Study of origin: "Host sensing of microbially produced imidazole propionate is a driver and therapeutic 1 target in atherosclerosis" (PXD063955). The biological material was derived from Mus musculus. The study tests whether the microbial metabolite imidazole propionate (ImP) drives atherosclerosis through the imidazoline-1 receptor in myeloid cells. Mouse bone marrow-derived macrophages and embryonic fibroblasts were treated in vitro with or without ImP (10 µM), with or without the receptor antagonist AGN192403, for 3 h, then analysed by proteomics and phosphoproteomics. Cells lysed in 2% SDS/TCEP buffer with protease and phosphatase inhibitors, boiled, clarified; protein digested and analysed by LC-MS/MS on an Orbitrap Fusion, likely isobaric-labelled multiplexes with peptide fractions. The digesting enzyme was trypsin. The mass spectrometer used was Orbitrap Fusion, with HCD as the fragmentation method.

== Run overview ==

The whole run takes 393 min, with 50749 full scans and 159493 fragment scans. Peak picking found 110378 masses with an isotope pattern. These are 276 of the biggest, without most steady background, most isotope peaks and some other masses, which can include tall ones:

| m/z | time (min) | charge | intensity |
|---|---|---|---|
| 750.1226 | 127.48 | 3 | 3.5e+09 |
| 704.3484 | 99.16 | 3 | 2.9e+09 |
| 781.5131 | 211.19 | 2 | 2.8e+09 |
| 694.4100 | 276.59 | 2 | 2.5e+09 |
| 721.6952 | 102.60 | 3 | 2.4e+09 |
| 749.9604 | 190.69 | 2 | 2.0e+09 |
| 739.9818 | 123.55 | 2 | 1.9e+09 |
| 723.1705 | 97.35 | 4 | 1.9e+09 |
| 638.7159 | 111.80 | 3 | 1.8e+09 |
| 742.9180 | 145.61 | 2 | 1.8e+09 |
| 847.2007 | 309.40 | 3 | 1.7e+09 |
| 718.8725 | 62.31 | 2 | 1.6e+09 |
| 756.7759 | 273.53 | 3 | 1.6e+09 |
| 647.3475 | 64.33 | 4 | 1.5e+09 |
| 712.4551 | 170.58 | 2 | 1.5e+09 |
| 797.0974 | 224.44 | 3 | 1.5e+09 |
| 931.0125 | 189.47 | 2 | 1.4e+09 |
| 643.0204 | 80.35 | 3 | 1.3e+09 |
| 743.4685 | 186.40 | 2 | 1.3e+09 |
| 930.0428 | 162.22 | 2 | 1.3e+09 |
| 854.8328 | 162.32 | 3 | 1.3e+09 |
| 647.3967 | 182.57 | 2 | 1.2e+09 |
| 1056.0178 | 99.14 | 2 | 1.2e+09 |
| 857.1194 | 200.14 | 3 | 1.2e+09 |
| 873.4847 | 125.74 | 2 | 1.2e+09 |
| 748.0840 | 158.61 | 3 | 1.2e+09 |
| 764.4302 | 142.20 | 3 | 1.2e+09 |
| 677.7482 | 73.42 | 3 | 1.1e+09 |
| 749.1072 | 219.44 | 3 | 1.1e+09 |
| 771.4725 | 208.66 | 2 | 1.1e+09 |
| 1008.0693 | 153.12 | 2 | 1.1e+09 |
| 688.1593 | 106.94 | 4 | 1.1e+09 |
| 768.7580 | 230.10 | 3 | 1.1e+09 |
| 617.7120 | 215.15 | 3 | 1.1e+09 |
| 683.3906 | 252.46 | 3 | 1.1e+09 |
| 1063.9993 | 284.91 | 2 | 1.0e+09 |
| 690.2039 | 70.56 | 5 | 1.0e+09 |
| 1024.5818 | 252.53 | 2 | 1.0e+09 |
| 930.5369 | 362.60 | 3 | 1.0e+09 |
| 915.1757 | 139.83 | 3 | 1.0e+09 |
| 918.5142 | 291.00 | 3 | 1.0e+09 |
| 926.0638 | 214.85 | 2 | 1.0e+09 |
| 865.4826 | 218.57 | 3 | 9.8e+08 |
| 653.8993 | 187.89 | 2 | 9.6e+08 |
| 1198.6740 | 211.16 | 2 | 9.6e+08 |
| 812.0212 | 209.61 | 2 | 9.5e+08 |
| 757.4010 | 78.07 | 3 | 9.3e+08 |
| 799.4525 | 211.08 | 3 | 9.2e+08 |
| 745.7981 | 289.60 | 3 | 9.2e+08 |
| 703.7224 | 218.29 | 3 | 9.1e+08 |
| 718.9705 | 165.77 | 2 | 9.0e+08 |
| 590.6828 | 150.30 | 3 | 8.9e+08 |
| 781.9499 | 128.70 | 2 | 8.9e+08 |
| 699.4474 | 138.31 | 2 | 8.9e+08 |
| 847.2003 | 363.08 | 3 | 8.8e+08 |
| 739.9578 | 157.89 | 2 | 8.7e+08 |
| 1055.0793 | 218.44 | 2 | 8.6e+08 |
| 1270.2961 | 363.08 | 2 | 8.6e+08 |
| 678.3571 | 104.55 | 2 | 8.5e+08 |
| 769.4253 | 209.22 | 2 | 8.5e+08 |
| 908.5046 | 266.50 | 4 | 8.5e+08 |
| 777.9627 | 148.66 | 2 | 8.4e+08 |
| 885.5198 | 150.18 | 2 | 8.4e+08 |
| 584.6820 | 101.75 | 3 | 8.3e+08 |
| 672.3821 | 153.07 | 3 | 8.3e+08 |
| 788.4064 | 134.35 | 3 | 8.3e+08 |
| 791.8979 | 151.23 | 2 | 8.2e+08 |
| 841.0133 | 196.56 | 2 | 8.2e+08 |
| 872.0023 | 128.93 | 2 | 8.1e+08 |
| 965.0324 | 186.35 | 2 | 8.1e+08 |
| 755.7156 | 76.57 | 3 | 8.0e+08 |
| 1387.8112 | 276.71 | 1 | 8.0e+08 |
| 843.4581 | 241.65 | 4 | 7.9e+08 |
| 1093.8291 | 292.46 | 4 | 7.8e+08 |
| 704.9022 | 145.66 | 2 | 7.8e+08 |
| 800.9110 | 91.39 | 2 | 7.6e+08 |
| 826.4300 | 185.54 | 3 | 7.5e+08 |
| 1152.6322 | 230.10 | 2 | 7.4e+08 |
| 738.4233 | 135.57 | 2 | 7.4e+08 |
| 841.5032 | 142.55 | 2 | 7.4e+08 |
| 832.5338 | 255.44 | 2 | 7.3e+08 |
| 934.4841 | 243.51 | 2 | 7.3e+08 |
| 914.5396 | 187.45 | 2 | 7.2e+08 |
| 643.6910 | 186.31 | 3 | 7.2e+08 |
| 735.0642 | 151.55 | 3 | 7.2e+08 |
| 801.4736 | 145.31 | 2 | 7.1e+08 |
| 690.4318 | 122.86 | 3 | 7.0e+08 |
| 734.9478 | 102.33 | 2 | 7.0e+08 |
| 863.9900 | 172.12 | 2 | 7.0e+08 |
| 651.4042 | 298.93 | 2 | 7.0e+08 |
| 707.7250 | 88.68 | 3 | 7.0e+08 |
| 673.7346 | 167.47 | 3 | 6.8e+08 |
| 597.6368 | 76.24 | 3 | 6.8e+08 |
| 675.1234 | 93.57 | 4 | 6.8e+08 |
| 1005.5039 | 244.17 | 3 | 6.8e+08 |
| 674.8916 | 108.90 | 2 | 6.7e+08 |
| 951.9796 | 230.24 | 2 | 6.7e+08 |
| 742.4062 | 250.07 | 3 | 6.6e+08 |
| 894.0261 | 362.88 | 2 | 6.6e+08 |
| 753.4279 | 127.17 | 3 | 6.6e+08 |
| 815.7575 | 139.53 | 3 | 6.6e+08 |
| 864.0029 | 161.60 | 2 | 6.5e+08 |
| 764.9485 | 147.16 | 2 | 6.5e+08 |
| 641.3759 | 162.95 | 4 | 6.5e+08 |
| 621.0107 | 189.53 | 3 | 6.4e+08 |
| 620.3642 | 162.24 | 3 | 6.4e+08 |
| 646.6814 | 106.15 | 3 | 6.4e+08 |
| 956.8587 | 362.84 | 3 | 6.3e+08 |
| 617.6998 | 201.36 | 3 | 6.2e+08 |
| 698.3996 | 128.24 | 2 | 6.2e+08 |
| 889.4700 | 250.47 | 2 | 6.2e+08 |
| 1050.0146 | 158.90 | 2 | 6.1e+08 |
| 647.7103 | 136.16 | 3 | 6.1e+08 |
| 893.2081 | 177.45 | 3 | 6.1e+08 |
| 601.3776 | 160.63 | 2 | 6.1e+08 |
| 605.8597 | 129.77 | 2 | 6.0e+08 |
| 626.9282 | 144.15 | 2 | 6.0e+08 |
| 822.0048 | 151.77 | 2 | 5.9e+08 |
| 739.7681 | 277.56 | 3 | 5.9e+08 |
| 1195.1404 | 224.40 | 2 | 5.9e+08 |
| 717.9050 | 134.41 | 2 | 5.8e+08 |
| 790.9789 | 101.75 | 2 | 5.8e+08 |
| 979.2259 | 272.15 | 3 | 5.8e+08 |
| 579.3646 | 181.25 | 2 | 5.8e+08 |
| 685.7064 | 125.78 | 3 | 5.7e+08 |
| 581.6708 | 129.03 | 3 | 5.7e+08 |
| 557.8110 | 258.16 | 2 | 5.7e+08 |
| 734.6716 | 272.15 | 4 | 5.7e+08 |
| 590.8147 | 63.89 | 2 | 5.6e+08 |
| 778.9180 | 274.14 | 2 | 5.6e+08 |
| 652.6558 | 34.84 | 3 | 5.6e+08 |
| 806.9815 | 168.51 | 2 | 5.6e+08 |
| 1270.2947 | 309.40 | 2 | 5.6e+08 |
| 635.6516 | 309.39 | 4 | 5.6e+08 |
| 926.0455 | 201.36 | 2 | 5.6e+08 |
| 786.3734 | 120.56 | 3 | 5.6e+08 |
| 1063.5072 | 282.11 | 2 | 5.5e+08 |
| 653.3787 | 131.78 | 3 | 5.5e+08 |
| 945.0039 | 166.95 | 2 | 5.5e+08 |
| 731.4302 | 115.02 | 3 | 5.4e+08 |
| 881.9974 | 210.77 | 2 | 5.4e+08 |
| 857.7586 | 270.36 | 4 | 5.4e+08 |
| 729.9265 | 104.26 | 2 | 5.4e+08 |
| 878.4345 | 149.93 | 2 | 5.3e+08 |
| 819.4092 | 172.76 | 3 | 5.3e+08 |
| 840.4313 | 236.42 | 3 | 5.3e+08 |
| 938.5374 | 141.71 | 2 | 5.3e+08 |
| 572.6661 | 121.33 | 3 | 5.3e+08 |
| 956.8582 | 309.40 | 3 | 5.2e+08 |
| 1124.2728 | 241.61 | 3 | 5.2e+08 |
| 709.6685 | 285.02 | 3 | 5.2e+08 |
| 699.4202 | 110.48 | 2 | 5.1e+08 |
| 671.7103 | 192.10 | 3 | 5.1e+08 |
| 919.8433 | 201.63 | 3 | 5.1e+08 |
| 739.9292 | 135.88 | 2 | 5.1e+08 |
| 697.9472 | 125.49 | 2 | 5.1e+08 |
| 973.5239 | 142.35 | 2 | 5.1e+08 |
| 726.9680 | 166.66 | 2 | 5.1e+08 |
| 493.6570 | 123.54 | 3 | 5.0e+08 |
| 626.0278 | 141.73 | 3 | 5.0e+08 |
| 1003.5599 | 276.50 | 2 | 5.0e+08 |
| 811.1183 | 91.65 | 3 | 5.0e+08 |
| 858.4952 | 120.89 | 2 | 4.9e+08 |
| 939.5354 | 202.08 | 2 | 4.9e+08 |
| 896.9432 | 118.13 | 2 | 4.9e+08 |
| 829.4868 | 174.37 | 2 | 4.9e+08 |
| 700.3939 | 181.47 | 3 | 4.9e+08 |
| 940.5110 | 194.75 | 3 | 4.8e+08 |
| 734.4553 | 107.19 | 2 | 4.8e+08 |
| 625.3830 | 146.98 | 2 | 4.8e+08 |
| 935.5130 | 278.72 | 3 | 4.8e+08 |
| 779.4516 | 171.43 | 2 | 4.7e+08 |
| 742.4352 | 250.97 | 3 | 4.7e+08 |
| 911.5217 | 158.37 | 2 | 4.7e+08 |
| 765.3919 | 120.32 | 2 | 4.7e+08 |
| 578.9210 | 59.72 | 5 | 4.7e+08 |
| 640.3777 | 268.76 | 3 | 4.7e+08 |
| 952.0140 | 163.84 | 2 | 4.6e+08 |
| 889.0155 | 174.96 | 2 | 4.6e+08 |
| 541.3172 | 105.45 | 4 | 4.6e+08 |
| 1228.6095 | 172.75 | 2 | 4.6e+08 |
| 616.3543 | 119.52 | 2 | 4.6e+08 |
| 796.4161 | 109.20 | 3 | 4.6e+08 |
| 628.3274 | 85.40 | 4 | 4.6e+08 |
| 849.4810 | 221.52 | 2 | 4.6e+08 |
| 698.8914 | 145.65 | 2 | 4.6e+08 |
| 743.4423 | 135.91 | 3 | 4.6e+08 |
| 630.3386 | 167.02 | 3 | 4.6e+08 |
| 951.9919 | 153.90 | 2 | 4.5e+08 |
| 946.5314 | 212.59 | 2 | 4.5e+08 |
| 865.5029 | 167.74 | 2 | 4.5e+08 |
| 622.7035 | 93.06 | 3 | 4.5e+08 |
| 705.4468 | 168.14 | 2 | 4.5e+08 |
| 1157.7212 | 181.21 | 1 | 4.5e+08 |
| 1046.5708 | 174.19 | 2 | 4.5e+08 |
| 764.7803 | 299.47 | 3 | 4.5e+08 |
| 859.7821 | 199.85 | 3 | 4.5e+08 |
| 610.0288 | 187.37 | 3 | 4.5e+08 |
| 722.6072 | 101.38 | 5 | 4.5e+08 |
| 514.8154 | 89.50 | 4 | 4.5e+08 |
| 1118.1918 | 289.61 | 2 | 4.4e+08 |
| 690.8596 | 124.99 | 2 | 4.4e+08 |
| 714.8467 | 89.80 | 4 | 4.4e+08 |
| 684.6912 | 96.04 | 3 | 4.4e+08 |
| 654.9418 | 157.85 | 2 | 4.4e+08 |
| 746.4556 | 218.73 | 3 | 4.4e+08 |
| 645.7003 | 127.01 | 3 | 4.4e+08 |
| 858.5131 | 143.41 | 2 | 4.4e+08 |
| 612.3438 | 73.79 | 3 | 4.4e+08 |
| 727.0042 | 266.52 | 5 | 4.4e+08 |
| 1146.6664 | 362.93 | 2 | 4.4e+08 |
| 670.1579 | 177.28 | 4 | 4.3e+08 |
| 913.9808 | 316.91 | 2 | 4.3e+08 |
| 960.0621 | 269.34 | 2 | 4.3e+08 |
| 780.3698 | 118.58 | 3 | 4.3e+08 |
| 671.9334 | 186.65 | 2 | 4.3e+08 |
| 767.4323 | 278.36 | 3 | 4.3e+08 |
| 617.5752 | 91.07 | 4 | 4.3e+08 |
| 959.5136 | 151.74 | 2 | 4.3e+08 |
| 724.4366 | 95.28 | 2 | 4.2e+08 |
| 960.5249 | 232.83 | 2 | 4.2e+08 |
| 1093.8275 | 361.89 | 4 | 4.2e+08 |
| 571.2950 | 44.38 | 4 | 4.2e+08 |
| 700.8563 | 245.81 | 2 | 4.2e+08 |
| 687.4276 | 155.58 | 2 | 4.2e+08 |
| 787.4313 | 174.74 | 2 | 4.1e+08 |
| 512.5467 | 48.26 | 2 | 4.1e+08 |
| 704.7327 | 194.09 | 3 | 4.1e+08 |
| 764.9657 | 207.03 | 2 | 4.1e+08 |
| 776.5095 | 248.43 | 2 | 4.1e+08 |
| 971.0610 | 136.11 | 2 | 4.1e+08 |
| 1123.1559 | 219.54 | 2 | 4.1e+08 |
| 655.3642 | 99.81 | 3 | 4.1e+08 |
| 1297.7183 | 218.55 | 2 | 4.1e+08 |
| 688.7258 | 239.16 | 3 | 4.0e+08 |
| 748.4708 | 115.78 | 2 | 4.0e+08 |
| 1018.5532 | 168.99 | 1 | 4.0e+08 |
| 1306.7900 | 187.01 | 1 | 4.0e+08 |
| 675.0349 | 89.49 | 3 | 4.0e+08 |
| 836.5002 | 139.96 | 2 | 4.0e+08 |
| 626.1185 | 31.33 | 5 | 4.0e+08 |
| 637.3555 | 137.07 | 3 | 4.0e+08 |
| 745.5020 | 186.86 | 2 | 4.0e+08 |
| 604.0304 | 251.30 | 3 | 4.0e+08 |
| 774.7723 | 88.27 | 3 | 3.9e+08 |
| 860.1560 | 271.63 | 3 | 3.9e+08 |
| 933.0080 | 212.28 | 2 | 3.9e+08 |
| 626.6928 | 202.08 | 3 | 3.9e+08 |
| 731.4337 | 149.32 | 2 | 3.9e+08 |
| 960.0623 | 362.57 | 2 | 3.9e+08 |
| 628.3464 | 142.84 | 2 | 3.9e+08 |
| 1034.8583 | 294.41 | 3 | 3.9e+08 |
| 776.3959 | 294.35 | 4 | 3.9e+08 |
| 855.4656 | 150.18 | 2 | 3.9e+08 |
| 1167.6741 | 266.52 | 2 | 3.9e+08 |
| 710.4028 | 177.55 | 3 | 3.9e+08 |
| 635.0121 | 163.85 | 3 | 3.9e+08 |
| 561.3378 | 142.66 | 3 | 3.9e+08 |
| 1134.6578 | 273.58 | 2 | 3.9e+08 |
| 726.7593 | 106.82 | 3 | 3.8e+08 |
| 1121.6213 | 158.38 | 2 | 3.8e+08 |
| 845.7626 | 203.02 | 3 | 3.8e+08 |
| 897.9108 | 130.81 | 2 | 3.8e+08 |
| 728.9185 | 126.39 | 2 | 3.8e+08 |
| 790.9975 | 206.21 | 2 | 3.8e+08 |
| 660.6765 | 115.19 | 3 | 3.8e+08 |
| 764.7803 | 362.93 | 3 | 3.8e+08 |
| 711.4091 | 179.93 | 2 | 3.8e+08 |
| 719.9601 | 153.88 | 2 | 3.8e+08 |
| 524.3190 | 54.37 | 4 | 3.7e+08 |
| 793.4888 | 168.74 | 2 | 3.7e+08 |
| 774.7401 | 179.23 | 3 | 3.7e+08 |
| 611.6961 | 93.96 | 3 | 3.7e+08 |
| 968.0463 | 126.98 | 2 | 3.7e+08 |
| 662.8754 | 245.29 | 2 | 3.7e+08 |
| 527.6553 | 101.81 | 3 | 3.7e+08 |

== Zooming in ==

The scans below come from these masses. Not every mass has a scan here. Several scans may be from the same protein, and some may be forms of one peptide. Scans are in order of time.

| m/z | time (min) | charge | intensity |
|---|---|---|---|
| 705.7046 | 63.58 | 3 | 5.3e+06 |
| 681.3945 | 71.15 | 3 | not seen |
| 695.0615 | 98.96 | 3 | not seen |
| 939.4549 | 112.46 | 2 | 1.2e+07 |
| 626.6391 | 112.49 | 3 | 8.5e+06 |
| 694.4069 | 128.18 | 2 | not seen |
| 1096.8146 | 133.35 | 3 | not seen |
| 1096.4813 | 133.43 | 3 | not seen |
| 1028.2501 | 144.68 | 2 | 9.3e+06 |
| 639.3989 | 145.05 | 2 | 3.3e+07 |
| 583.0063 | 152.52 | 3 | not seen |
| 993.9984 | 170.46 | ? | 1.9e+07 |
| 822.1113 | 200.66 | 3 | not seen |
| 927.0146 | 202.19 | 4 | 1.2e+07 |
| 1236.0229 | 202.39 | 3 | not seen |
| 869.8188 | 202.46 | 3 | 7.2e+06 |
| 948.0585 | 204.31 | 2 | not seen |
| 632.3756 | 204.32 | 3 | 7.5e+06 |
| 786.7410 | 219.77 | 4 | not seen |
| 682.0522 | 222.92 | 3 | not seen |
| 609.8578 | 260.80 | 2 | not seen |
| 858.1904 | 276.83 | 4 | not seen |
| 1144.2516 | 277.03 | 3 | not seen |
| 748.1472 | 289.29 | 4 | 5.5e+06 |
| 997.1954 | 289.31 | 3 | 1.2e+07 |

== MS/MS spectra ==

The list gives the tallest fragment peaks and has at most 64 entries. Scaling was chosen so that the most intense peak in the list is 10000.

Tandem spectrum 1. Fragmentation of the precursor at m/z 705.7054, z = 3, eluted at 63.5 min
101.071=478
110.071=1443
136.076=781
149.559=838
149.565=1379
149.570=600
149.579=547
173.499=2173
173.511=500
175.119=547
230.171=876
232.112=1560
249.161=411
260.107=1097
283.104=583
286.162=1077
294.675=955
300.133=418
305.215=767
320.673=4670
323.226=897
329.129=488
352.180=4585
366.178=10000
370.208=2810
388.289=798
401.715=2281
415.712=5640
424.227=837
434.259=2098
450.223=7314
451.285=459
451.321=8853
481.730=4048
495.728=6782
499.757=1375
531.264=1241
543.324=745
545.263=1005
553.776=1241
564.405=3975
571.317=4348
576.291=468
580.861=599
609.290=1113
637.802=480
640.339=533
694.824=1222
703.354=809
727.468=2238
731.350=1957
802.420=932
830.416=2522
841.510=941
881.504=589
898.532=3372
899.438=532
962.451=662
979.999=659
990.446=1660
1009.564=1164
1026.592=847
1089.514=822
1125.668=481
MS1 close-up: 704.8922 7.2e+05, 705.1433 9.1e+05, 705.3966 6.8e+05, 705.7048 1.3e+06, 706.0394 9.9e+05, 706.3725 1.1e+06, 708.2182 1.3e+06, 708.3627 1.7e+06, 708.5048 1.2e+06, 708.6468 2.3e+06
Candidates, best first: {"[TMTpro]-EHC[Carbamidomethyl]VC[Carbamidomethyl]VQGNYIK[TMTpro]": "very high"}
From: CTD small phosphatase-like protein 2 (Ctdspl2, Q8BG15)
Marked peaks: 101.071 immonium Q, 110.071 immonium H, 136.076 immonium Y, 232.112 internal C[Carbamidomethyl]V-CO, 260.107 internal C[Carbamidomethyl]V, 286.162 b2^2, 300.133 internal QGN, 305.215 cleaved tag, 366.178 b3^2, 415.712 b4^2, 434.259 b1, 451.321 y1, 495.728 b5^2, 543.324 a2, 545.263 b6^2, 564.405 y2, 571.317 b2, 609.290 b7^2, 637.802 b8^2, 694.824 b9^2, 703.354 a3, 727.468 y3, 731.350 b3, 802.420 a4, 830.416 b4, 841.510 y4, 881.504 y5-NH3, 898.532 y5, 962.451 a5, 990.446 b5, 1009.564 y6-NH3, 1026.592 y6, 1089.514 b6, 1125.668 y7

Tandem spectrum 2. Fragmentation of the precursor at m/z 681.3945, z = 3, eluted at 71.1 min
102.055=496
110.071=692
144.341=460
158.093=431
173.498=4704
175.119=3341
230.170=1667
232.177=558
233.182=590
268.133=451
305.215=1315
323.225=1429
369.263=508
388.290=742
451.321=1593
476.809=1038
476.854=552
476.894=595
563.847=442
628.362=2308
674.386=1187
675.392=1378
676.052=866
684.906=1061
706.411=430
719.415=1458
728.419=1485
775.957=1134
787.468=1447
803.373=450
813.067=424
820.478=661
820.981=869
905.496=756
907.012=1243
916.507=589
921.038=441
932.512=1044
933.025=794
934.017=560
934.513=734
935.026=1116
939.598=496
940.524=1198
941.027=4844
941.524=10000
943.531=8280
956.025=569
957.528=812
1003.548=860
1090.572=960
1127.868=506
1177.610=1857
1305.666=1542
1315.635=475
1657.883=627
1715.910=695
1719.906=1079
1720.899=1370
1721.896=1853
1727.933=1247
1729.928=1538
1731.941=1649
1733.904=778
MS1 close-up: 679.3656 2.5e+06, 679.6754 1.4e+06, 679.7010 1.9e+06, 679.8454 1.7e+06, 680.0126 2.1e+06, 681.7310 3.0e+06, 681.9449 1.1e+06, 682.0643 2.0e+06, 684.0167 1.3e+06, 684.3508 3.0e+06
Candidates, best first: {"[TMTpro]-K[TMTpro]QSSSEISLAVER": "very high"}
From: Protein PRRC2A (Prrc2a, Q7TSC1)
Marked peaks: 102.055 immonium E, 158.093 y1-NH3, 175.119 y1, 305.215 cleaved tag, 369.263 b1^2, 476.809 b3^2, 563.847 b5^2, 628.362 b6^2, 674.386 y6, 675.392 p-H2O^3, 684.906 b7^2, 719.415 b8-H2O^2, 728.419 b8^2, 775.957 b9-H2O^2, 787.468 y7, 820.478 b10^2, 820.981 b10^2 isotope, 916.507 y8, 1003.548 y9, 1090.572 y10, 1177.610 y11, 1305.666 y12

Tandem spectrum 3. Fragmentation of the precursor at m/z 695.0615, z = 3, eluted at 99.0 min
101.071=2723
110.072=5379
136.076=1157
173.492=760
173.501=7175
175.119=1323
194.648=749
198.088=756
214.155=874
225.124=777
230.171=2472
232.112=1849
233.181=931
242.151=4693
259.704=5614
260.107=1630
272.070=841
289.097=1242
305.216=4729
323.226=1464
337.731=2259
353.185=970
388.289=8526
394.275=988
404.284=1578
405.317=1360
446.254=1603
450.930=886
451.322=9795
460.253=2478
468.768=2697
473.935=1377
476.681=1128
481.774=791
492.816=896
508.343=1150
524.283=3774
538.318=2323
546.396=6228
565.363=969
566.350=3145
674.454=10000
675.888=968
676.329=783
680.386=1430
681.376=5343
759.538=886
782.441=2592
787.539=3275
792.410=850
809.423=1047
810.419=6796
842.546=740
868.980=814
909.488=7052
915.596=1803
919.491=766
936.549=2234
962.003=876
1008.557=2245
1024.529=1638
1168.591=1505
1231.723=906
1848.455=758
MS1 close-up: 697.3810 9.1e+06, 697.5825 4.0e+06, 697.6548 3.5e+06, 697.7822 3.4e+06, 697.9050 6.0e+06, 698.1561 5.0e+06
Candidates, best first: {"K[TMTpro]LQIQC[Carbamidomethyl]VVEDDK[TMTpro]": "very high"}
From: Elongation factor 1-delta (Eef1d, P57776) (or a close relative)
Marked peaks: 101.071 immonium Q, 214.155 internal LQ-CO, 232.112 internal C[Carbamidomethyl]V-CO, 242.151 internal LQ, 260.107 internal C[Carbamidomethyl]V, 289.097 internal QC[Carbamidomethyl], 305.216 cleaved tag, 337.731 b3^2, 394.275 b4^2, 405.317 a1, 451.322 y1, 538.318 b6^2, 546.396 b2, 566.350 y2, 674.454 b3, 681.376 y3, 787.539 b4, 792.410 y4-H2O, 810.419 y4, 909.488 y5, 915.596 b5, 1008.557 y6, 1168.591 y7

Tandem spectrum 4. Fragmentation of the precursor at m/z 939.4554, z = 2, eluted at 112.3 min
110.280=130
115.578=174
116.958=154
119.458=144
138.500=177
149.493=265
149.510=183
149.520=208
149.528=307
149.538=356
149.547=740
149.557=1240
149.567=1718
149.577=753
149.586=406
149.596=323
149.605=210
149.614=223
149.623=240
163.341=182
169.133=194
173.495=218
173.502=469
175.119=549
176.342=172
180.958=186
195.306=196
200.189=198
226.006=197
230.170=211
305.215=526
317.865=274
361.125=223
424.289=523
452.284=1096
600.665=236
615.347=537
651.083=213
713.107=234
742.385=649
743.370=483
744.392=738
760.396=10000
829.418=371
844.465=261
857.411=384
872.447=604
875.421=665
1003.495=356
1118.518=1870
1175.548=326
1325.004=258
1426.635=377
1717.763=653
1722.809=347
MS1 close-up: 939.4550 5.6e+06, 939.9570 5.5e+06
Candidates, best first: {"[TMTpro]-FYEQMN[Deamidated]GPVTSGSR": "very high"}
From: Elongation factor 1-delta (Eef1d, P57776)
Marked peaks: 175.119 y1, 305.215 cleaved tag, 424.289 a1, 452.284 b1, 615.347 b2, 742.385 y8-H2O, 743.370 y8-NH3, 744.392 b3, 760.396 y8, 857.411 y9-H2O, 872.447 b4, 875.421 y9, 1003.495 b5, 1118.518 b6, 1175.548 b7, 1426.635 y13

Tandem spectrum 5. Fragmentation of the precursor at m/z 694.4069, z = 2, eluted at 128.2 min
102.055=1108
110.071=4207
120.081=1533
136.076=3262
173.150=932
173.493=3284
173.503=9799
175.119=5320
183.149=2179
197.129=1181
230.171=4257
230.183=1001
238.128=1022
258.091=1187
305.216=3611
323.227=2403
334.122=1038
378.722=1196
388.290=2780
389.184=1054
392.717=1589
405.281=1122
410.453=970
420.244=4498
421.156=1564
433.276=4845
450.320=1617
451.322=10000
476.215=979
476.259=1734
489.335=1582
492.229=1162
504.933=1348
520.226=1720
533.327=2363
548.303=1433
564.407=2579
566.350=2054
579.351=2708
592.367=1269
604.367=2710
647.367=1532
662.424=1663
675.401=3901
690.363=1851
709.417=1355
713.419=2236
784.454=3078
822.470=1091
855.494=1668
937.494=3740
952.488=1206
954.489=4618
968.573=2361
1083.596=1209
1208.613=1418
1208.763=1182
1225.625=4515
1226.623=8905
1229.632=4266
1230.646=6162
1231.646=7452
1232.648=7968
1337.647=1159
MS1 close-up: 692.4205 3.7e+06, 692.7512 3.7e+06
Candidates, best first: {"[TMTpro]-DLAAFDK[TMTpro]": "moderate", "[TMTpro]-DIAAFDK[TMTpro]": "very low"}
These differ only by I and L, which have the same mass.
From: Elongation factor 1-delta (Eef1d, P57776) (or a close relative)
Marked peaks (top candidate): 120.081 immonium F, 305.216 cleaved tag, 420.244 b1, 451.322 y1, 533.327 b2, 566.350 y2, 604.367 b3, 675.401 b4, 713.419 y3, 784.454 y4, 822.470 b5, 855.494 y5, 937.494 b6, 968.573 y6

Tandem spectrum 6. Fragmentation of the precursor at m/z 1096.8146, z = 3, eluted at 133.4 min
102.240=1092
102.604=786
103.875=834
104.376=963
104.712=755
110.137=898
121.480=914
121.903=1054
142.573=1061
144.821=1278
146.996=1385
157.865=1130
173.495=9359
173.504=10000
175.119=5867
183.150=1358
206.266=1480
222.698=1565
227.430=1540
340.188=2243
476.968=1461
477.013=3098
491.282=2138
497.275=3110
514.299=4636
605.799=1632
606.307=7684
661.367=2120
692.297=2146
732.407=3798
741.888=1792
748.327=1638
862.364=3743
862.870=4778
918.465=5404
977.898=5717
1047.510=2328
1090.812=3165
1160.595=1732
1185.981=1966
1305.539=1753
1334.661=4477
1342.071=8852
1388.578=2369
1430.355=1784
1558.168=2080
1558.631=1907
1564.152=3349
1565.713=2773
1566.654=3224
Candidates, best first: {"[TMTpro]-ADDSREEEEEN[Deamidated]DDDSSLEGEAFPLER": "very low", "[TMTpro]-ADDSREEEEENDDDSSLEGEAFPLER at M+1": "very low"}
From: Striatin-interacting protein 1 (Strip1, Q8C079), if the peptide is right
Marked peaks (top candidate): 175.119 y1, 340.188 internal PLE, 491.282 b2, 497.275 y4-NH3, 514.299 y4, 606.307 b3, 661.367 y5, 732.407 y6, 918.465 y8, 1047.510 y9, 1090.812 p-H2O^3, 1160.595 y10, 1185.981 b18^2, 1305.539 b21-H2O^2, 1334.661 y12, 1342.071 y23^2

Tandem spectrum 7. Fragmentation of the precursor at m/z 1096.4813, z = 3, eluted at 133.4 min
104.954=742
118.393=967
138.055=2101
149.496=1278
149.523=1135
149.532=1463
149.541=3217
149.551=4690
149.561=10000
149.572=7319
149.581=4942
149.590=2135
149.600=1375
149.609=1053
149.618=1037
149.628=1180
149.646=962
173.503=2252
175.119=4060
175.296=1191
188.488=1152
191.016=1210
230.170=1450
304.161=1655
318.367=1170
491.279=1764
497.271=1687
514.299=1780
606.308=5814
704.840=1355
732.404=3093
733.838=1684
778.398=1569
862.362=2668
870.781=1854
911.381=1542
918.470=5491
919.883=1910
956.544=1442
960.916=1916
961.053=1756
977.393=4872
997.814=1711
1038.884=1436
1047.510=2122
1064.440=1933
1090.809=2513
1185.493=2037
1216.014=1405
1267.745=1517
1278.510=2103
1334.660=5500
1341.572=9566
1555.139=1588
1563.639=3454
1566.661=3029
Candidates, best first: {"[TMTpro]-ADDSREEEEENDDDSSLEGEAFPLER": "high"}
From: Striatin-interacting protein 1 (Strip1, Q8C079)
Marked peaks: 175.119 y1, 304.161 y2, 491.279 b2, 497.271 y4-NH3, 514.299 y4, 606.308 b3, 732.404 y6, 862.362 b12^2, 918.470 y8, 919.883 b13^2, 977.393 b14^2, 1047.510 y9, 1090.809 p-NH3^3, 1185.493 b18^2, 1278.510 b20^2, 1334.660 y12, 1341.572 y23^2

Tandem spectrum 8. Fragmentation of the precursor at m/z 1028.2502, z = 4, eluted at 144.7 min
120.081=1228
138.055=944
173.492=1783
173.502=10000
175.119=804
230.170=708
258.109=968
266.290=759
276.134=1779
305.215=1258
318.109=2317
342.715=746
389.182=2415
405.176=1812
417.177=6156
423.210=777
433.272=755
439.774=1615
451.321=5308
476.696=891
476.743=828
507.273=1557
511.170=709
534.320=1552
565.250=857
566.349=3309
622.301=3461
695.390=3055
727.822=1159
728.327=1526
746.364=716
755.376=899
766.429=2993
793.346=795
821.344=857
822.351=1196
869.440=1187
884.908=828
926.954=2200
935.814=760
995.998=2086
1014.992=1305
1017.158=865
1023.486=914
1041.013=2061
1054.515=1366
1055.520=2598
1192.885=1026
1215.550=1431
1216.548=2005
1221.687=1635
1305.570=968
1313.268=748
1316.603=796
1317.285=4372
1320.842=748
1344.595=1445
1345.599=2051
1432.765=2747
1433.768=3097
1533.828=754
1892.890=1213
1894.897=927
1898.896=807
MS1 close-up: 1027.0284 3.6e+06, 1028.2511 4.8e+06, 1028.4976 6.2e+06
Candidates, best first: {"[TMTpro]-GATPAEDDEDK[TMTpro]DIDLFGSDEEEEDK[TMTpro]EAAR at M+1": "high"}
From: Elongation factor 1-delta (Eef1d, P57776)
Marked peaks: 120.081 immonium F, 175.119 y1, 305.215 cleaved tag, 433.272 b2, 439.774 y5^2, 534.320 b3, 746.364 y10-H2O^2, 755.376 y10^2, 869.440 b11^2, 884.908 y13^2, 926.954 b12^2, 1014.992 y15^2, 1023.486 p-H2O^4, 1041.013 b14^2, 1305.570 b10

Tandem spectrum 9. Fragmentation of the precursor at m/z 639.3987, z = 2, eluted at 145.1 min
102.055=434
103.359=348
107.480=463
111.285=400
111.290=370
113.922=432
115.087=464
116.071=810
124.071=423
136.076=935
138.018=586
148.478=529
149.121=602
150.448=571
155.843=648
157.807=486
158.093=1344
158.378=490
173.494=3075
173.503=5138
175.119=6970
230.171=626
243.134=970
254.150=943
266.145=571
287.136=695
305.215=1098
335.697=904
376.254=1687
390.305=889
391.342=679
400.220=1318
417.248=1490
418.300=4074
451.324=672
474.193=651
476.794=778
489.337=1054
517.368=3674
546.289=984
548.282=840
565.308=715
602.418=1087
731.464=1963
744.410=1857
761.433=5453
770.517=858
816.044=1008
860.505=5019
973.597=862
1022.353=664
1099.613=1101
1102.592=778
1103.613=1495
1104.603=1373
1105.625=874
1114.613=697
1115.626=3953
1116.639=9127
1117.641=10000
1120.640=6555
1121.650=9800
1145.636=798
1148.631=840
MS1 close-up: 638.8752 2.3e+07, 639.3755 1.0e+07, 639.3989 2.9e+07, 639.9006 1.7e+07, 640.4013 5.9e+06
Candidates, best first: {"[TMTpro]-LVPVGYGIR": "moderate"}
From: Elongation factor 1-delta (Eef1d, P57776), if the peptide is right
Marked peaks: 136.076 immonium Y, 158.093 y1-NH3, 175.119 y1, 254.150 internal PVG, 305.215 cleaved tag, 390.305 a1, 418.300 b1, 517.368 b2, 548.282 y5-NH3, 565.308 y5, 744.410 y7-NH3, 761.433 y7, 770.517 b5, 860.505 y8
Likely also present: [TMTpro]-ALLEEIER (2+, m/z 638.88): 417.248 y3, 489.337 b2, 546.289 y4, 602.418 b3, 731.464 b4, 973.597 b6

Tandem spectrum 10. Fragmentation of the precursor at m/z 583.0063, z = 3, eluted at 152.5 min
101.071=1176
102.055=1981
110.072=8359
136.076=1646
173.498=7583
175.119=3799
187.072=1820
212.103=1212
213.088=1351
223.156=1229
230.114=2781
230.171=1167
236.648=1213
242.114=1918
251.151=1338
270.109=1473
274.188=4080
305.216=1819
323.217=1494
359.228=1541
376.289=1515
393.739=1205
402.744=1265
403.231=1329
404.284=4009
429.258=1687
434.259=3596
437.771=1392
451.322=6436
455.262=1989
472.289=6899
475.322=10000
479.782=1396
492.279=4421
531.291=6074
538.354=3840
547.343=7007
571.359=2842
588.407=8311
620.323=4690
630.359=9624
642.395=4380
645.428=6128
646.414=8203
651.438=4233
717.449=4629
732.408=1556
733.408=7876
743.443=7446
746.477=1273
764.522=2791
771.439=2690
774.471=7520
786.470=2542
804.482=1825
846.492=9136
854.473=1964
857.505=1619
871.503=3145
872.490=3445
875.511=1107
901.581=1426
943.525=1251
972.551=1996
Candidates, best first: {"[TMTpro]-ELVASATEAVPISR": "high"}
From: Protein PRRC2A (Prrc2a, Q7TSC1)
Marked peaks: 102.055 immonium E, 175.119 y1, 212.103 internal ASA-H2O, 230.114 internal ASA, 236.648 y4^2, 305.216 cleaved tag, 434.259 b1, 455.262 y4-NH3, 472.289 y4, 547.343 b2, 571.359 y5, 642.395 y6, 646.414 b3, 717.449 b4, 771.439 y7, 786.470 b5-H2O, 804.482 b5, 854.473 y8-H2O, 857.505 b6-H2O, 872.490 y8, 875.511 b6, 943.525 y9
Likely also present: [TMTpro]-VALGETQLVQEVR (3+, m/z 582.67): 274.188 y2, 403.231 y3, 475.322 b2, 531.291 y4, 588.407 b3, 630.359 y5, 645.428 b4, 743.443 y6, 774.471 b5, 871.503 y7, 972.551 y8

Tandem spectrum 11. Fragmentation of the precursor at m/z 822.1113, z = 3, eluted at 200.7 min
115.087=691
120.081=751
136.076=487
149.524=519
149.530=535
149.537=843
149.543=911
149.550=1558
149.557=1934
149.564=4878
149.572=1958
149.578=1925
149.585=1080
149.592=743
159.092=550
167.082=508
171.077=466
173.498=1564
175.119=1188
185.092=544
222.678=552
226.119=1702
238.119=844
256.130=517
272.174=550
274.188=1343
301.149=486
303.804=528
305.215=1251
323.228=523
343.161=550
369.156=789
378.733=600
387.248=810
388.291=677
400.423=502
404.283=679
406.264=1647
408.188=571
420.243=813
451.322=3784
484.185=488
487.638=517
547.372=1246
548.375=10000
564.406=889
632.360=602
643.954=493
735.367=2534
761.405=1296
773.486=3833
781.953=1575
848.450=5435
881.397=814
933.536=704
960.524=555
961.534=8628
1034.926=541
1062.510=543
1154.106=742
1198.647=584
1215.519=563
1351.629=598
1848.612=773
Candidates, best first: {"[TMTpro]-DWELLPSASTSAEPQPK[TMTpro]": "high"}
From: Protein PRRC2A (Prrc2a, Q7TSC1)
Marked peaks: 159.092 immonium W, 167.082 internal PS-H2O, 185.092 internal PS, 226.119 internal PQ, 238.119 internal PSA-H2O, 256.130 internal PSA, 305.215 cleaved tag, 343.161 internal PSAS, 378.733 y4-NH3^2, 387.248 y4^2, 420.243 b1, 451.322 y1, 548.375 y2, 735.367 b3, 773.486 y4, 848.450 b4, 933.536 a5, 961.534 b5, 1198.647 b8-H2O

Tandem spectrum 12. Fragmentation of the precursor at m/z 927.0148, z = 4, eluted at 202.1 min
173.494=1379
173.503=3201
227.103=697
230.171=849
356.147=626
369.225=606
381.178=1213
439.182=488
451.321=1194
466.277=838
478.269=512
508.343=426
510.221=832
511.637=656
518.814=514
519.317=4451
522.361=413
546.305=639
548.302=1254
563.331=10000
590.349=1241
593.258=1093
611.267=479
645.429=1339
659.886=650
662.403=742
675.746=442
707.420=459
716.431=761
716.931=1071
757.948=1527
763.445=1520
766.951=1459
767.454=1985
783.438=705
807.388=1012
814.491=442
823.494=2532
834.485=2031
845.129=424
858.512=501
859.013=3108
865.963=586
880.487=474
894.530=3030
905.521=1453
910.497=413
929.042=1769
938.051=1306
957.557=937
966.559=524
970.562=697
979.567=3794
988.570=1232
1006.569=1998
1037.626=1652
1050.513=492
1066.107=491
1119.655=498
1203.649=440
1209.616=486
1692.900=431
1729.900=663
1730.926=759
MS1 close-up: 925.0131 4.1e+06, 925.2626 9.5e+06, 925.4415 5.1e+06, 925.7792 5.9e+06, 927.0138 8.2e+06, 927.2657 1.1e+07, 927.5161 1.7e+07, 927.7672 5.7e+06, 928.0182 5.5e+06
Candidates, best first: {"[TMTpro]-GADGK[TMTpro]PPSLTLAASTPGPEETLTAATVPPPPR": "very high"}
From: Protein PRRC2A (Prrc2a, Q7TSC1)
Marked peaks: 227.103 internal PE, 356.147 internal PEE, 369.225 y3, 381.178 internal PGPE, 466.277 y4, 510.221 internal PGPEE, 519.317 b5^2, 546.305 y5-NH3, 548.302 b3, 563.331 y5, 611.267 internal PGPEET, 659.886 b8^2, 662.403 y6, 707.420 b9-H2O^2, 716.431 b9^2, 716.931 b9^2 isotope, 757.948 b10-H2O^2, 763.445 y7, 766.951 b10^2, 767.454 b10^2 isotope, 814.491 b11-H2O^2, 823.494 b11^2, 834.485 y8, 859.013 b12^2, 894.530 b13^2, 905.521 y9, 929.042 b14-H2O^2, 938.051 b14^2, 979.567 b15-H2O^2, 988.570 b15^2, 1006.569 y10, 1037.626 b5, 1119.655 y11, 1729.900 y17

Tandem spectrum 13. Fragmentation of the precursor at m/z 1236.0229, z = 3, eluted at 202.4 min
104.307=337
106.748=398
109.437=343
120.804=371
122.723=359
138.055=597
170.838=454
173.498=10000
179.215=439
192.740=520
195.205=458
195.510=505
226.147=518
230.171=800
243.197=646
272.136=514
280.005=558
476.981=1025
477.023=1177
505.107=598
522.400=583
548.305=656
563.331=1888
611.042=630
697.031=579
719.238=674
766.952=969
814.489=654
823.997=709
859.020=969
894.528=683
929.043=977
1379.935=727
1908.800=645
Candidates, best first: {"[TMTpro]-GADGK[TMTpro]PPSLTLAASTPGPEETLTAATVPPPPR at M+1": "low"}
From: Protein PRRC2A (Prrc2a, Q7TSC1), if the peptide is right
Marked peaks: 548.305 b3, 563.331 y5, 766.952 b10^2, 814.489 b11-H2O^2, 859.020 b12^2, 894.528 b13^2, 929.043 b14-H2O^2

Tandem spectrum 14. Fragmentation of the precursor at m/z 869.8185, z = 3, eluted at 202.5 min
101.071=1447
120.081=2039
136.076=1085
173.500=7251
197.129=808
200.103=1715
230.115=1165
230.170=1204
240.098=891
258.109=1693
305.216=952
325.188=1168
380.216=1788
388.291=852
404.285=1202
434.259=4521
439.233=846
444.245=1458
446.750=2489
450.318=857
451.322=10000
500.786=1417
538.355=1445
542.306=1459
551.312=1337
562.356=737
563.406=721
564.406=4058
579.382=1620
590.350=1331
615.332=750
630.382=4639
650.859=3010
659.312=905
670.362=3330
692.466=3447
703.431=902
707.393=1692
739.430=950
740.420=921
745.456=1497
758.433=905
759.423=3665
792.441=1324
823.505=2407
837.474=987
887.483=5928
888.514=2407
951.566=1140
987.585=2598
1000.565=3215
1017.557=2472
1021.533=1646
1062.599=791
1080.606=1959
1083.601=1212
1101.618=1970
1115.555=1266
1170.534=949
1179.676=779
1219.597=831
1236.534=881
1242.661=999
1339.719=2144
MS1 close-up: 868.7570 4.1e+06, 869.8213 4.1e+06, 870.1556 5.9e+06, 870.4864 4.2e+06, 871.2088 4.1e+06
Candidates, best first: {"[TMTpro]-EGVLGQVPLAPPQPGAPPSPAPAR": "high"}
From: Protein PRRC2A (Prrc2a, Q7TSC1)
Marked peaks: 101.071 immonium Q, 305.216 cleaved tag, 325.188 internal QVP, 434.259 b1, 562.356 a3, 590.350 b3, 670.362 y14^2, 703.431 b4, 792.441 y8, 888.514 b6, 987.585 b7, 1000.565 y21-H2O^2, 1017.557 y11, 1242.661 y13, 1339.719 y14
Likely also present: [TMTpro]-EPVQQLTQAQVEQMQLK[TMTpro] (3+, m/z 869.49): 451.322 y1, 564.406 y2, 630.382 b3, 692.466 y3, 823.505 y4, 951.566 y5, 1080.606 y6, 1179.676 y7

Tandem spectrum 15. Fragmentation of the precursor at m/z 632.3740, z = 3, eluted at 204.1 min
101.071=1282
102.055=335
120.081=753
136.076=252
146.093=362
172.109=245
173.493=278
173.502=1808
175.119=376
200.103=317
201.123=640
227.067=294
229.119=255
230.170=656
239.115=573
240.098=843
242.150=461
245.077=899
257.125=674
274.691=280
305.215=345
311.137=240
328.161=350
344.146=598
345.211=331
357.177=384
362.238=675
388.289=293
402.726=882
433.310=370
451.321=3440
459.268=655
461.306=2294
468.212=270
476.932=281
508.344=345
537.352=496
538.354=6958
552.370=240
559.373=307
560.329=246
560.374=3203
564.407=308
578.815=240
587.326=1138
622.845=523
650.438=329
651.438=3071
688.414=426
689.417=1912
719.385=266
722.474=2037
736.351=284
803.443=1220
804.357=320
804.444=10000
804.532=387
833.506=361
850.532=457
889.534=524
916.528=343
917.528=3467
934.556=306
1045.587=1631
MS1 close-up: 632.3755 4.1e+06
Candidates, best first: {"[TMTpro]-GVVQ[Deamidated]DLQQAISK[TMTpro]": "very high"}
From: Elongation factor 1-delta (Eef1d, P57776)
Marked peaks: 101.071 immonium Q, 172.109 internal QA-CO, 200.103 internal QA, 201.123 internal IS, 229.119 internal VQ[Deamidated], 242.150 internal LQ, 245.077 internal Q[Deamidated]D, 257.125 internal QQ, 305.215 cleaved tag, 328.161 internal QQA, 344.146 internal VQ[Deamidated]D, 357.177 internal DLQ, 362.238 b1, 433.310 a2, 451.321 y1, 461.306 b2, 538.354 y2, 560.374 b3, 651.438 y3, 689.417 b4, 722.474 y4, 804.444 b5, 833.506 y5-NH3, 850.532 y5, 889.534 a6, 917.528 b6, 1045.587 b7

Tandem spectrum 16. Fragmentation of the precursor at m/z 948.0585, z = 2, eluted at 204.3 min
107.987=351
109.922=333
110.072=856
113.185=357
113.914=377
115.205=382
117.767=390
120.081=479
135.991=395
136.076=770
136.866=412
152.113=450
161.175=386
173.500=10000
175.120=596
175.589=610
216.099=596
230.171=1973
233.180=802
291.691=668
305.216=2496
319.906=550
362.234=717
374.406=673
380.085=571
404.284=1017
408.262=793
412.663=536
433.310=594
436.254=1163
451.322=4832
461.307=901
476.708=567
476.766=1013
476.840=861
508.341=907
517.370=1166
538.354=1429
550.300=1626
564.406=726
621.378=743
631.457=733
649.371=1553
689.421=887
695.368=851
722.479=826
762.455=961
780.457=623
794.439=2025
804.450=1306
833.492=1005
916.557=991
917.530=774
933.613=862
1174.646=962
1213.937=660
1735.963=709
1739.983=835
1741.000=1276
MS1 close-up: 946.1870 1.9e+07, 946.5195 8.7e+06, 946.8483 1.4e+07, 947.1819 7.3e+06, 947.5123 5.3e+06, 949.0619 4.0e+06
Same neutral mass as scan 15, at another charge and at about the same time. Recurring here: scan 15's b1, b2, b4, b5, b6, y1, y2 and y4.
Candidates, best first: {"[TMTpro]-GVVQ[Deamidated]DLQQAISK[TMTpro]": "very high"}
From: Elongation factor 1-delta (Eef1d, P57776)
Marked peaks: 305.216 cleaved tag, 362.234 b1, 433.310 a2, 451.322 y1, 461.307 b2, 538.354 y2, 689.421 b4, 722.479 y4, 804.450 b5, 917.530 b6

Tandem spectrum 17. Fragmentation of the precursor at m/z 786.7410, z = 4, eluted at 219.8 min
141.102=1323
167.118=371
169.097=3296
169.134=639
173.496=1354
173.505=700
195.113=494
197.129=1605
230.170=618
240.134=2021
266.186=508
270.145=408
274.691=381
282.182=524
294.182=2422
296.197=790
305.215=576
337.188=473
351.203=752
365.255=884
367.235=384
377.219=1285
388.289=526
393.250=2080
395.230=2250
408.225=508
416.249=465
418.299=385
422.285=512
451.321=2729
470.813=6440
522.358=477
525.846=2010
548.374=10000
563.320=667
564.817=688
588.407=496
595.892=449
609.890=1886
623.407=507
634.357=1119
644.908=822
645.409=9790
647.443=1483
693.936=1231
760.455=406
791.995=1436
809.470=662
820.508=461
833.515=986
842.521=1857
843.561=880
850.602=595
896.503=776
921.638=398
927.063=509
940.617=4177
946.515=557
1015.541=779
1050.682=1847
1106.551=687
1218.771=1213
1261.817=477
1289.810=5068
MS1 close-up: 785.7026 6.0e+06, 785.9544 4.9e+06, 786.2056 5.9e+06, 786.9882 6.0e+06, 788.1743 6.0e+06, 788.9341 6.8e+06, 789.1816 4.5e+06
Candidates, best first: {"[TMTpro]-LK[TMTpro]AEPAAPPVTPAAPALPPVVPK[TMTpro]": "very high"}
From: Protein PRRC2A (Prrc2a, Q7TSC1)
Marked peaks: 141.102 internal PA-CO, 167.118 internal PP-CO, 169.097 internal PA, 169.134 internal PV-CO, 195.113 internal PP, 197.129 internal PV, 240.134 internal PAA, 270.145 internal TPA, 274.691 y2^2, 282.182 internal PAL, 294.182 internal PPV, 296.197 internal PVV, 305.215 cleaved tag, 337.188 internal PAAP, 393.250 internal PPVV, 395.230 internal PPVT, 408.225 internal PAAPA, 418.299 b1, 422.285 y5^2, 451.321 y1, 470.813 y6^2, 525.846 b4^2, 548.374 y2, 563.320 internal PPVTPA, 609.890 b6^2, 645.409 b7^2, 647.443 y3, 693.936 b8^2, 791.995 b10^2, 833.515 b11-H2O^2, 842.521 b11^2, 843.561 y5, 850.602 b2, 921.638 b3, 940.617 y6, 1050.682 b4, 1218.771 b6, 1261.817 a7, 1289.810 b7

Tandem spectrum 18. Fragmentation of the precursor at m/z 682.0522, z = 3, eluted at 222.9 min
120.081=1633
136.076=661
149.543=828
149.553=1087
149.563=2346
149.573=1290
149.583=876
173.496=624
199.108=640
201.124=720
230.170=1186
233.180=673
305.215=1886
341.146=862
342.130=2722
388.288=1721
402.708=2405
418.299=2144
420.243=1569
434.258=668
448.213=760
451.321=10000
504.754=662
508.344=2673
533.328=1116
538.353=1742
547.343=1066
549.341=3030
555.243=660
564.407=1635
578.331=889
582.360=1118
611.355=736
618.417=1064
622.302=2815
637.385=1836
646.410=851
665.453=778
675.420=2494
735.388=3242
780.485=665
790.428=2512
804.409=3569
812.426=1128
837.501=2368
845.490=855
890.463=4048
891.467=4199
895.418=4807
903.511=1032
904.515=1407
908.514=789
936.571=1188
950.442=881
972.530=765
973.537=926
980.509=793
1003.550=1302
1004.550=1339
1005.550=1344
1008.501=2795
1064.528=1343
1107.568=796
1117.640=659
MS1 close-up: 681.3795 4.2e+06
Candidates, best first: {"[TMTpro]-DSDLC[Carbamidomethyl]LVVGDTLK[TMTpro] at M+1": "very high"}
From: Protein PRRC2A (Prrc2a, Q7TSC1)
Marked peaks: 305.215 cleaved tag, 420.243 b1, 451.321 y1, 564.407 y2, 622.302 b3, 665.453 y3, 735.388 b4, 780.485 y4, 837.501 y5, 895.418 b5, 936.571 y6, 980.509 a6, 1008.501 b6, 1107.568 b7

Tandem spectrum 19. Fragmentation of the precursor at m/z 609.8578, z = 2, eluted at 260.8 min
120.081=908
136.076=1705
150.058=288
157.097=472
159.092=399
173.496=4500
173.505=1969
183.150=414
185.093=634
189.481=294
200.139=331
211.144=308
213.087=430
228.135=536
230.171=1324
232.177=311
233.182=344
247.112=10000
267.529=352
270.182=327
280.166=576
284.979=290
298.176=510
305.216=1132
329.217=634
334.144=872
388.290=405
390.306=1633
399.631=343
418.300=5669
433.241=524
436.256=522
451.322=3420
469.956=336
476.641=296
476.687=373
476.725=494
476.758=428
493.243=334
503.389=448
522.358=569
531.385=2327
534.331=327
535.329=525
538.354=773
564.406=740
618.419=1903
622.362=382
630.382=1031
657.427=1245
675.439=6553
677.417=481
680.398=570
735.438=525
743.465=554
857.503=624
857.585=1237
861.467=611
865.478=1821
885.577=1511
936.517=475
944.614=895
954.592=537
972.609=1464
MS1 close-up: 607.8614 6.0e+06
Candidates, best first: {"[TMTpro]-LISGPLSPM": "very high"}
From: Protein PRRC2A (Prrc2a, Q7TSC1)
Marked peaks: 150.058 y1, 157.097 internal SP-CO, 183.150 internal PL-CO, 185.093 internal SP, 211.144 internal PL, 247.112 y2, 280.166 internal PLS-H2O, 298.176 internal PLS, 305.216 cleaved tag, 334.144 y3, 390.306 a1, 418.300 b1, 503.389 a2, 531.385 b2, 618.419 b3, 657.427 b4-H2O, 675.439 b4, 857.585 a6, 885.577 b6, 944.614 a7, 954.592 b7-H2O, 972.609 b7

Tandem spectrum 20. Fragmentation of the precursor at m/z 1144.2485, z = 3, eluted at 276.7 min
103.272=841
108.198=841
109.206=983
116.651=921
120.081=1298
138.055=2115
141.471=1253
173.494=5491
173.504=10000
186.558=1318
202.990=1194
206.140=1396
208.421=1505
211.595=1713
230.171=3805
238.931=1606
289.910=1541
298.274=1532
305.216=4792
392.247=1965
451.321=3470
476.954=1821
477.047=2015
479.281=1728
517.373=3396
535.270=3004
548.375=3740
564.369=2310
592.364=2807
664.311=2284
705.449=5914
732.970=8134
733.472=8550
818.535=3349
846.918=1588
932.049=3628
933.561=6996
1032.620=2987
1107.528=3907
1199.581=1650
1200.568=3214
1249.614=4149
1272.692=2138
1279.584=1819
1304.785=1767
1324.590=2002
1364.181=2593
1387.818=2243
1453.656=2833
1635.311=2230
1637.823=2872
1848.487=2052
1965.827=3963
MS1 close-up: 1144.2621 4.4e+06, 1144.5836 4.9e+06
Candidates, best first: {"[TMTpro]-SSILLDVK[TMTpro]PWDDETDMAQLETC[Carbamidomethyl]VR at M+1": "low", "[TMTpro]-SSILLDVK[TMTpro]PWDDETDMAQ[Deamidated]LETC[Carbamidomethyl]VR": "very low"}
The extra dalton could be deamidation or an isotope peak.
From: Elongation factor 1-delta (Eef1d, P57776), if the peptide is right
Marked peaks (top candidate): 305.216 cleaved tag, 392.247 b1, 479.281 b2, 535.270 y4, 564.369 a3, 592.364 b3, 664.311 y5, 705.449 b4, 732.970 b8^2, 733.472 b8^2 isotope, 818.535 b5, 932.049 b11^2, 933.561 b6, 1032.620 b7, 1107.528 y9, 1199.581 y17^2, 1965.827 y16

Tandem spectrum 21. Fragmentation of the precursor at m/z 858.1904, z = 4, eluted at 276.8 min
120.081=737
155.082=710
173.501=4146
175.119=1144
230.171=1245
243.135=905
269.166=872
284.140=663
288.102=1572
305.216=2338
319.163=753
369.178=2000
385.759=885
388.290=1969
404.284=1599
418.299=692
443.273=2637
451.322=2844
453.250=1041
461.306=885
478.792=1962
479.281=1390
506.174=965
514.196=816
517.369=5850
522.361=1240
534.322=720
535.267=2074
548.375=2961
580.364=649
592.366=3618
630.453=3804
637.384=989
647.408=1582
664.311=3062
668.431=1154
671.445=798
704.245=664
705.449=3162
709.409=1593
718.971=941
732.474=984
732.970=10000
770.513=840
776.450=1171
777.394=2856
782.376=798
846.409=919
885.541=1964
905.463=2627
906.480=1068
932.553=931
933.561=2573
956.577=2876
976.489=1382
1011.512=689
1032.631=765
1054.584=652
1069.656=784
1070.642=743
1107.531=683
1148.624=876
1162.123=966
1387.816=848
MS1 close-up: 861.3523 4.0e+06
Candidates, best first: {"[TMTpro]-SSILLDVK[TMTpro]PWDDETDMAQLETC[Carbamidomethyl]VR": "very high"}
From: Elongation factor 1-delta (Eef1d, P57776)
Marked peaks: 175.119 y1, 305.216 cleaved tag, 479.281 b2, 514.196 internal PWDD, 535.267 y4, 592.366 b3, 647.408 internal DVK[TMTpro], 664.311 y5, 705.449 b4, 732.970 b8^2, 777.394 y6, 933.561 b6, 976.489 y8, 1032.631 b7, 1107.531 y9, 1162.123 b15^2

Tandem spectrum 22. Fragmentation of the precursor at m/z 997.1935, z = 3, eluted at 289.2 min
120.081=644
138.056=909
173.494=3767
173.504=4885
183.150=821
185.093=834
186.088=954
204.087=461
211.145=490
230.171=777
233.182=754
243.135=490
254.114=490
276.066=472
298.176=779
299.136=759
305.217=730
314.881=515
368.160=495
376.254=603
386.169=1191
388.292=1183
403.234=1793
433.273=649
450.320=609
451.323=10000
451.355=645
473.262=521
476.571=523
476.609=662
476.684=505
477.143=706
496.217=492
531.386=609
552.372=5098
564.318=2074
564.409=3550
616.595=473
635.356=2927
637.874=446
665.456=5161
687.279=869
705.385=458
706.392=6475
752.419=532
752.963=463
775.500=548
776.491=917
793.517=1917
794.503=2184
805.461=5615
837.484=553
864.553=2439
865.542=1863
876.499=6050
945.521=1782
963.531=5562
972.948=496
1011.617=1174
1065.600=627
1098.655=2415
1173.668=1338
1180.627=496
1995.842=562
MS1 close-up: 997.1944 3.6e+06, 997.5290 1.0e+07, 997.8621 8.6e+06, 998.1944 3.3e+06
Candidates, best first: {"[TMTpro]-AGMAAVASPISNC[Carbamidomethyl]DLESFAQTLK[TMTpro]": "very high"}
From: Long-chain fatty acid transport protein 4 (Slc27a4, Q91VE0)
Marked peaks: 120.081 immonium F, 183.150 internal PI-CO, 185.093 internal SP, 211.145 internal PI, 243.135 internal LE, 276.066 internal C[Carbamidomethyl]D, 298.176 internal SPI, 305.217 cleaved tag, 376.254 b1, 433.273 b2, 451.323 y1, 477.143 internal SNC[Carbamidomethyl]D, 564.318 b3, 564.409 y2, 635.356 b4, 665.456 y3, 687.279 internal PISNC[Carbamidomethyl]D, 706.392 b5, 775.500 y4-H2O, 776.491 y4-NH3, 793.517 y4, 805.461 b6, 864.553 y5, 876.499 b7, 945.521 b8-H2O, 963.531 b8, 1011.617 y6, 1098.655 y7, 1173.668 b10

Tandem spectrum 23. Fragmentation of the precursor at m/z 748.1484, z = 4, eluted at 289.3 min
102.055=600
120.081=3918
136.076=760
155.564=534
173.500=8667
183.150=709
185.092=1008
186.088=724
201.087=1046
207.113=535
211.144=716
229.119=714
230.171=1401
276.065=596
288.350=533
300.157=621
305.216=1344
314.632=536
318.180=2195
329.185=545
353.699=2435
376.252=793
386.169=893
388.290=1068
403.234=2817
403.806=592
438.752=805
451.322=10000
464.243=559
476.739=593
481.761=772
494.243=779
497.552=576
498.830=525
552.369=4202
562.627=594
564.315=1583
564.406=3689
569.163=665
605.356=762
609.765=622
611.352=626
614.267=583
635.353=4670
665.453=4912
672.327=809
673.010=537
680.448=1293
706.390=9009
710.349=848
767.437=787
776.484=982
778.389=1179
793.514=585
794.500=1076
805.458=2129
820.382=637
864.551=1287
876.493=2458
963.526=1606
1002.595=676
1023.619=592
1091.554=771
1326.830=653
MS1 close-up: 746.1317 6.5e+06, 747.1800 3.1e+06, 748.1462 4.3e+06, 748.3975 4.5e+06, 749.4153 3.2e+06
Same neutral mass as scan 22, at another charge and at about the same time. Shared peaks include scan 22's b6, b7, b8, y1, y2, y3, y4 and y5.
Candidates, best first: {"[TMTpro]-AGMAAVASPISNC[Carbamidomethyl]DLESFAQTLK[TMTpro]": "very high"}
From: Long-chain fatty acid transport protein 4 (Slc27a4, Q91VE0)
Marked peaks: 102.055 immonium E, 120.081 immonium F, 183.150 internal PI-CO, 185.092 internal SP, 211.144 internal PI, 229.119 internal DL, 276.065 internal C[Carbamidomethyl]D, 305.216 cleaved tag, 329.185 internal AVAS, 376.252 b1, 451.322 y1, 564.315 b3, 564.406 y2, 635.353 b4, 665.453 y3, 706.390 b5, 776.484 y4-NH3, 793.514 y4, 805.458 b6, 864.551 y5, 876.493 b7, 963.526 b8

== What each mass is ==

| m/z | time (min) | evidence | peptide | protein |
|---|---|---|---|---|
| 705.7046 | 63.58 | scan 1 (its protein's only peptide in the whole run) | [TMTpro]-EHC[Carbamidomethyl]VC[Carbamidomethyl]VQGNYIK[TMTpro] | Ctdspl2 (rests on one peptide) |
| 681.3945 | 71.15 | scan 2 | [TMTpro]-K[TMTpro]QSSSEISLAVER | Prrc2a |
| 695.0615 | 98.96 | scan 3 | K[TMTpro]LQIQC[Carbamidomethyl]VVEDDK[TMTpro] | Eef1d (or a close relative) |
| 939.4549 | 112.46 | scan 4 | [TMTpro]-FYEQMN[Deamidated]GPVTSGSR | Eef1d |
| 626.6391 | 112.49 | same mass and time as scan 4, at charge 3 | [TMTpro]-FYEQMN[Deamidated]GPVTSGSR | Eef1d |
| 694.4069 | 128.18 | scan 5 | [TMTpro]-DLAAFDK[TMTpro] (I or L uncertain) | Eef1d (or a close relative) |
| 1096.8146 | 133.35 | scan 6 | [TMTpro]-ADDSREEEEEN[Deamidated]DDDSSLEGEAFPLER (only a guess) | Strip1, if the peptide is right |
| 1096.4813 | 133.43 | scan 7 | [TMTpro]-ADDSREEEEENDDDSSLEGEAFPLER | Strip1 |
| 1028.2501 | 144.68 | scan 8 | [TMTpro]-GATPAEDDEDK[TMTpro]DIDLFGSDEEEEDK[TMTpro]EAAR at M+1 | Eef1d |
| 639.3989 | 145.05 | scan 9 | [TMTpro]-LVPVGYGIR (uncertain) | Eef1d, if the peptide is right |
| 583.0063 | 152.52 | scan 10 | [TMTpro]-ELVASATEAVPISR | Prrc2a |
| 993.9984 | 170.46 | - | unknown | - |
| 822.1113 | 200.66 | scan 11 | [TMTpro]-DWELLPSASTSAEPQPK[TMTpro] | Prrc2a |
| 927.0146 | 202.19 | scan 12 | [TMTpro]-GADGK[TMTpro]PPSLTLAASTPGPEETLTAATVPPPPR | Prrc2a |
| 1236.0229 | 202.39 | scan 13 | [TMTpro]-GADGK[TMTpro]PPSLTLAASTPGPEETLTAATVPPPPR at M+1 (uncertain) | Prrc2a, if the peptide is right |
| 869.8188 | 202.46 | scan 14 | [TMTpro]-EGVLGQVPLAPPQPGAPPSPAPAR | Prrc2a |
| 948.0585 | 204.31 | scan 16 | [TMTpro]-GVVQ[Deamidated]DLQQAISK[TMTpro] | Eef1d |
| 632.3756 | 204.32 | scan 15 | [TMTpro]-GVVQ[Deamidated]DLQQAISK[TMTpro] | Eef1d |
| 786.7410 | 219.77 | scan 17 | [TMTpro]-LK[TMTpro]AEPAAPPVTPAAPALPPVVPK[TMTpro] | Prrc2a |
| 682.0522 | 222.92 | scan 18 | [TMTpro]-DSDLC[Carbamidomethyl]LVVGDTLK[TMTpro] at M+1 | Prrc2a |
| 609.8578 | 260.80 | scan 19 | [TMTpro]-LISGPLSPM | Prrc2a |
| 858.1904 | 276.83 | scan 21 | [TMTpro]-SSILLDVK[TMTpro]PWDDETDMAQLETC[Carbamidomethyl]VR | Eef1d |
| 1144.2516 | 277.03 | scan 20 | [TMTpro]-SSILLDVK[TMTpro]PWDDETDMAQLETC[Carbamidomethyl]VR at M+1 (uncertain) | Eef1d, if the peptide is right |
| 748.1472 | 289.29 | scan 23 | [TMTpro]-AGMAAVASPISNC[Carbamidomethyl]DLESFAQTLK[TMTpro] | Slc27a4 |
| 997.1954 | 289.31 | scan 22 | [TMTpro]-AGMAAVASPISNC[Carbamidomethyl]DLESFAQTLK[TMTpro] | Slc27a4 |

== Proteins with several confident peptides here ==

- Scans 2, 10, 11, 12, 14, 17, 18 and 19: 8 peptides of Protein PRRC2A (Prrc2a, Q7TSC1). These scans cover residues 452-464, 502-524, 1127-1150, 1211-1219, 1265-1296, 1767-1779 and 1783-1813 of its 2158 residues. Scan 13 may belong here too.
- Scans 3, 4, 5, 8, 15, 16 and 21: 6 peptides of Elongation factor 1-delta (Eef1d, P57776). These scans cover residues 25-38, 96-107, 145-173, 196-219, 242-253 and 274-280 of its 281 residues. 2 of the peptides could also come from a close relative. Scans 9 and 20 may belong here too.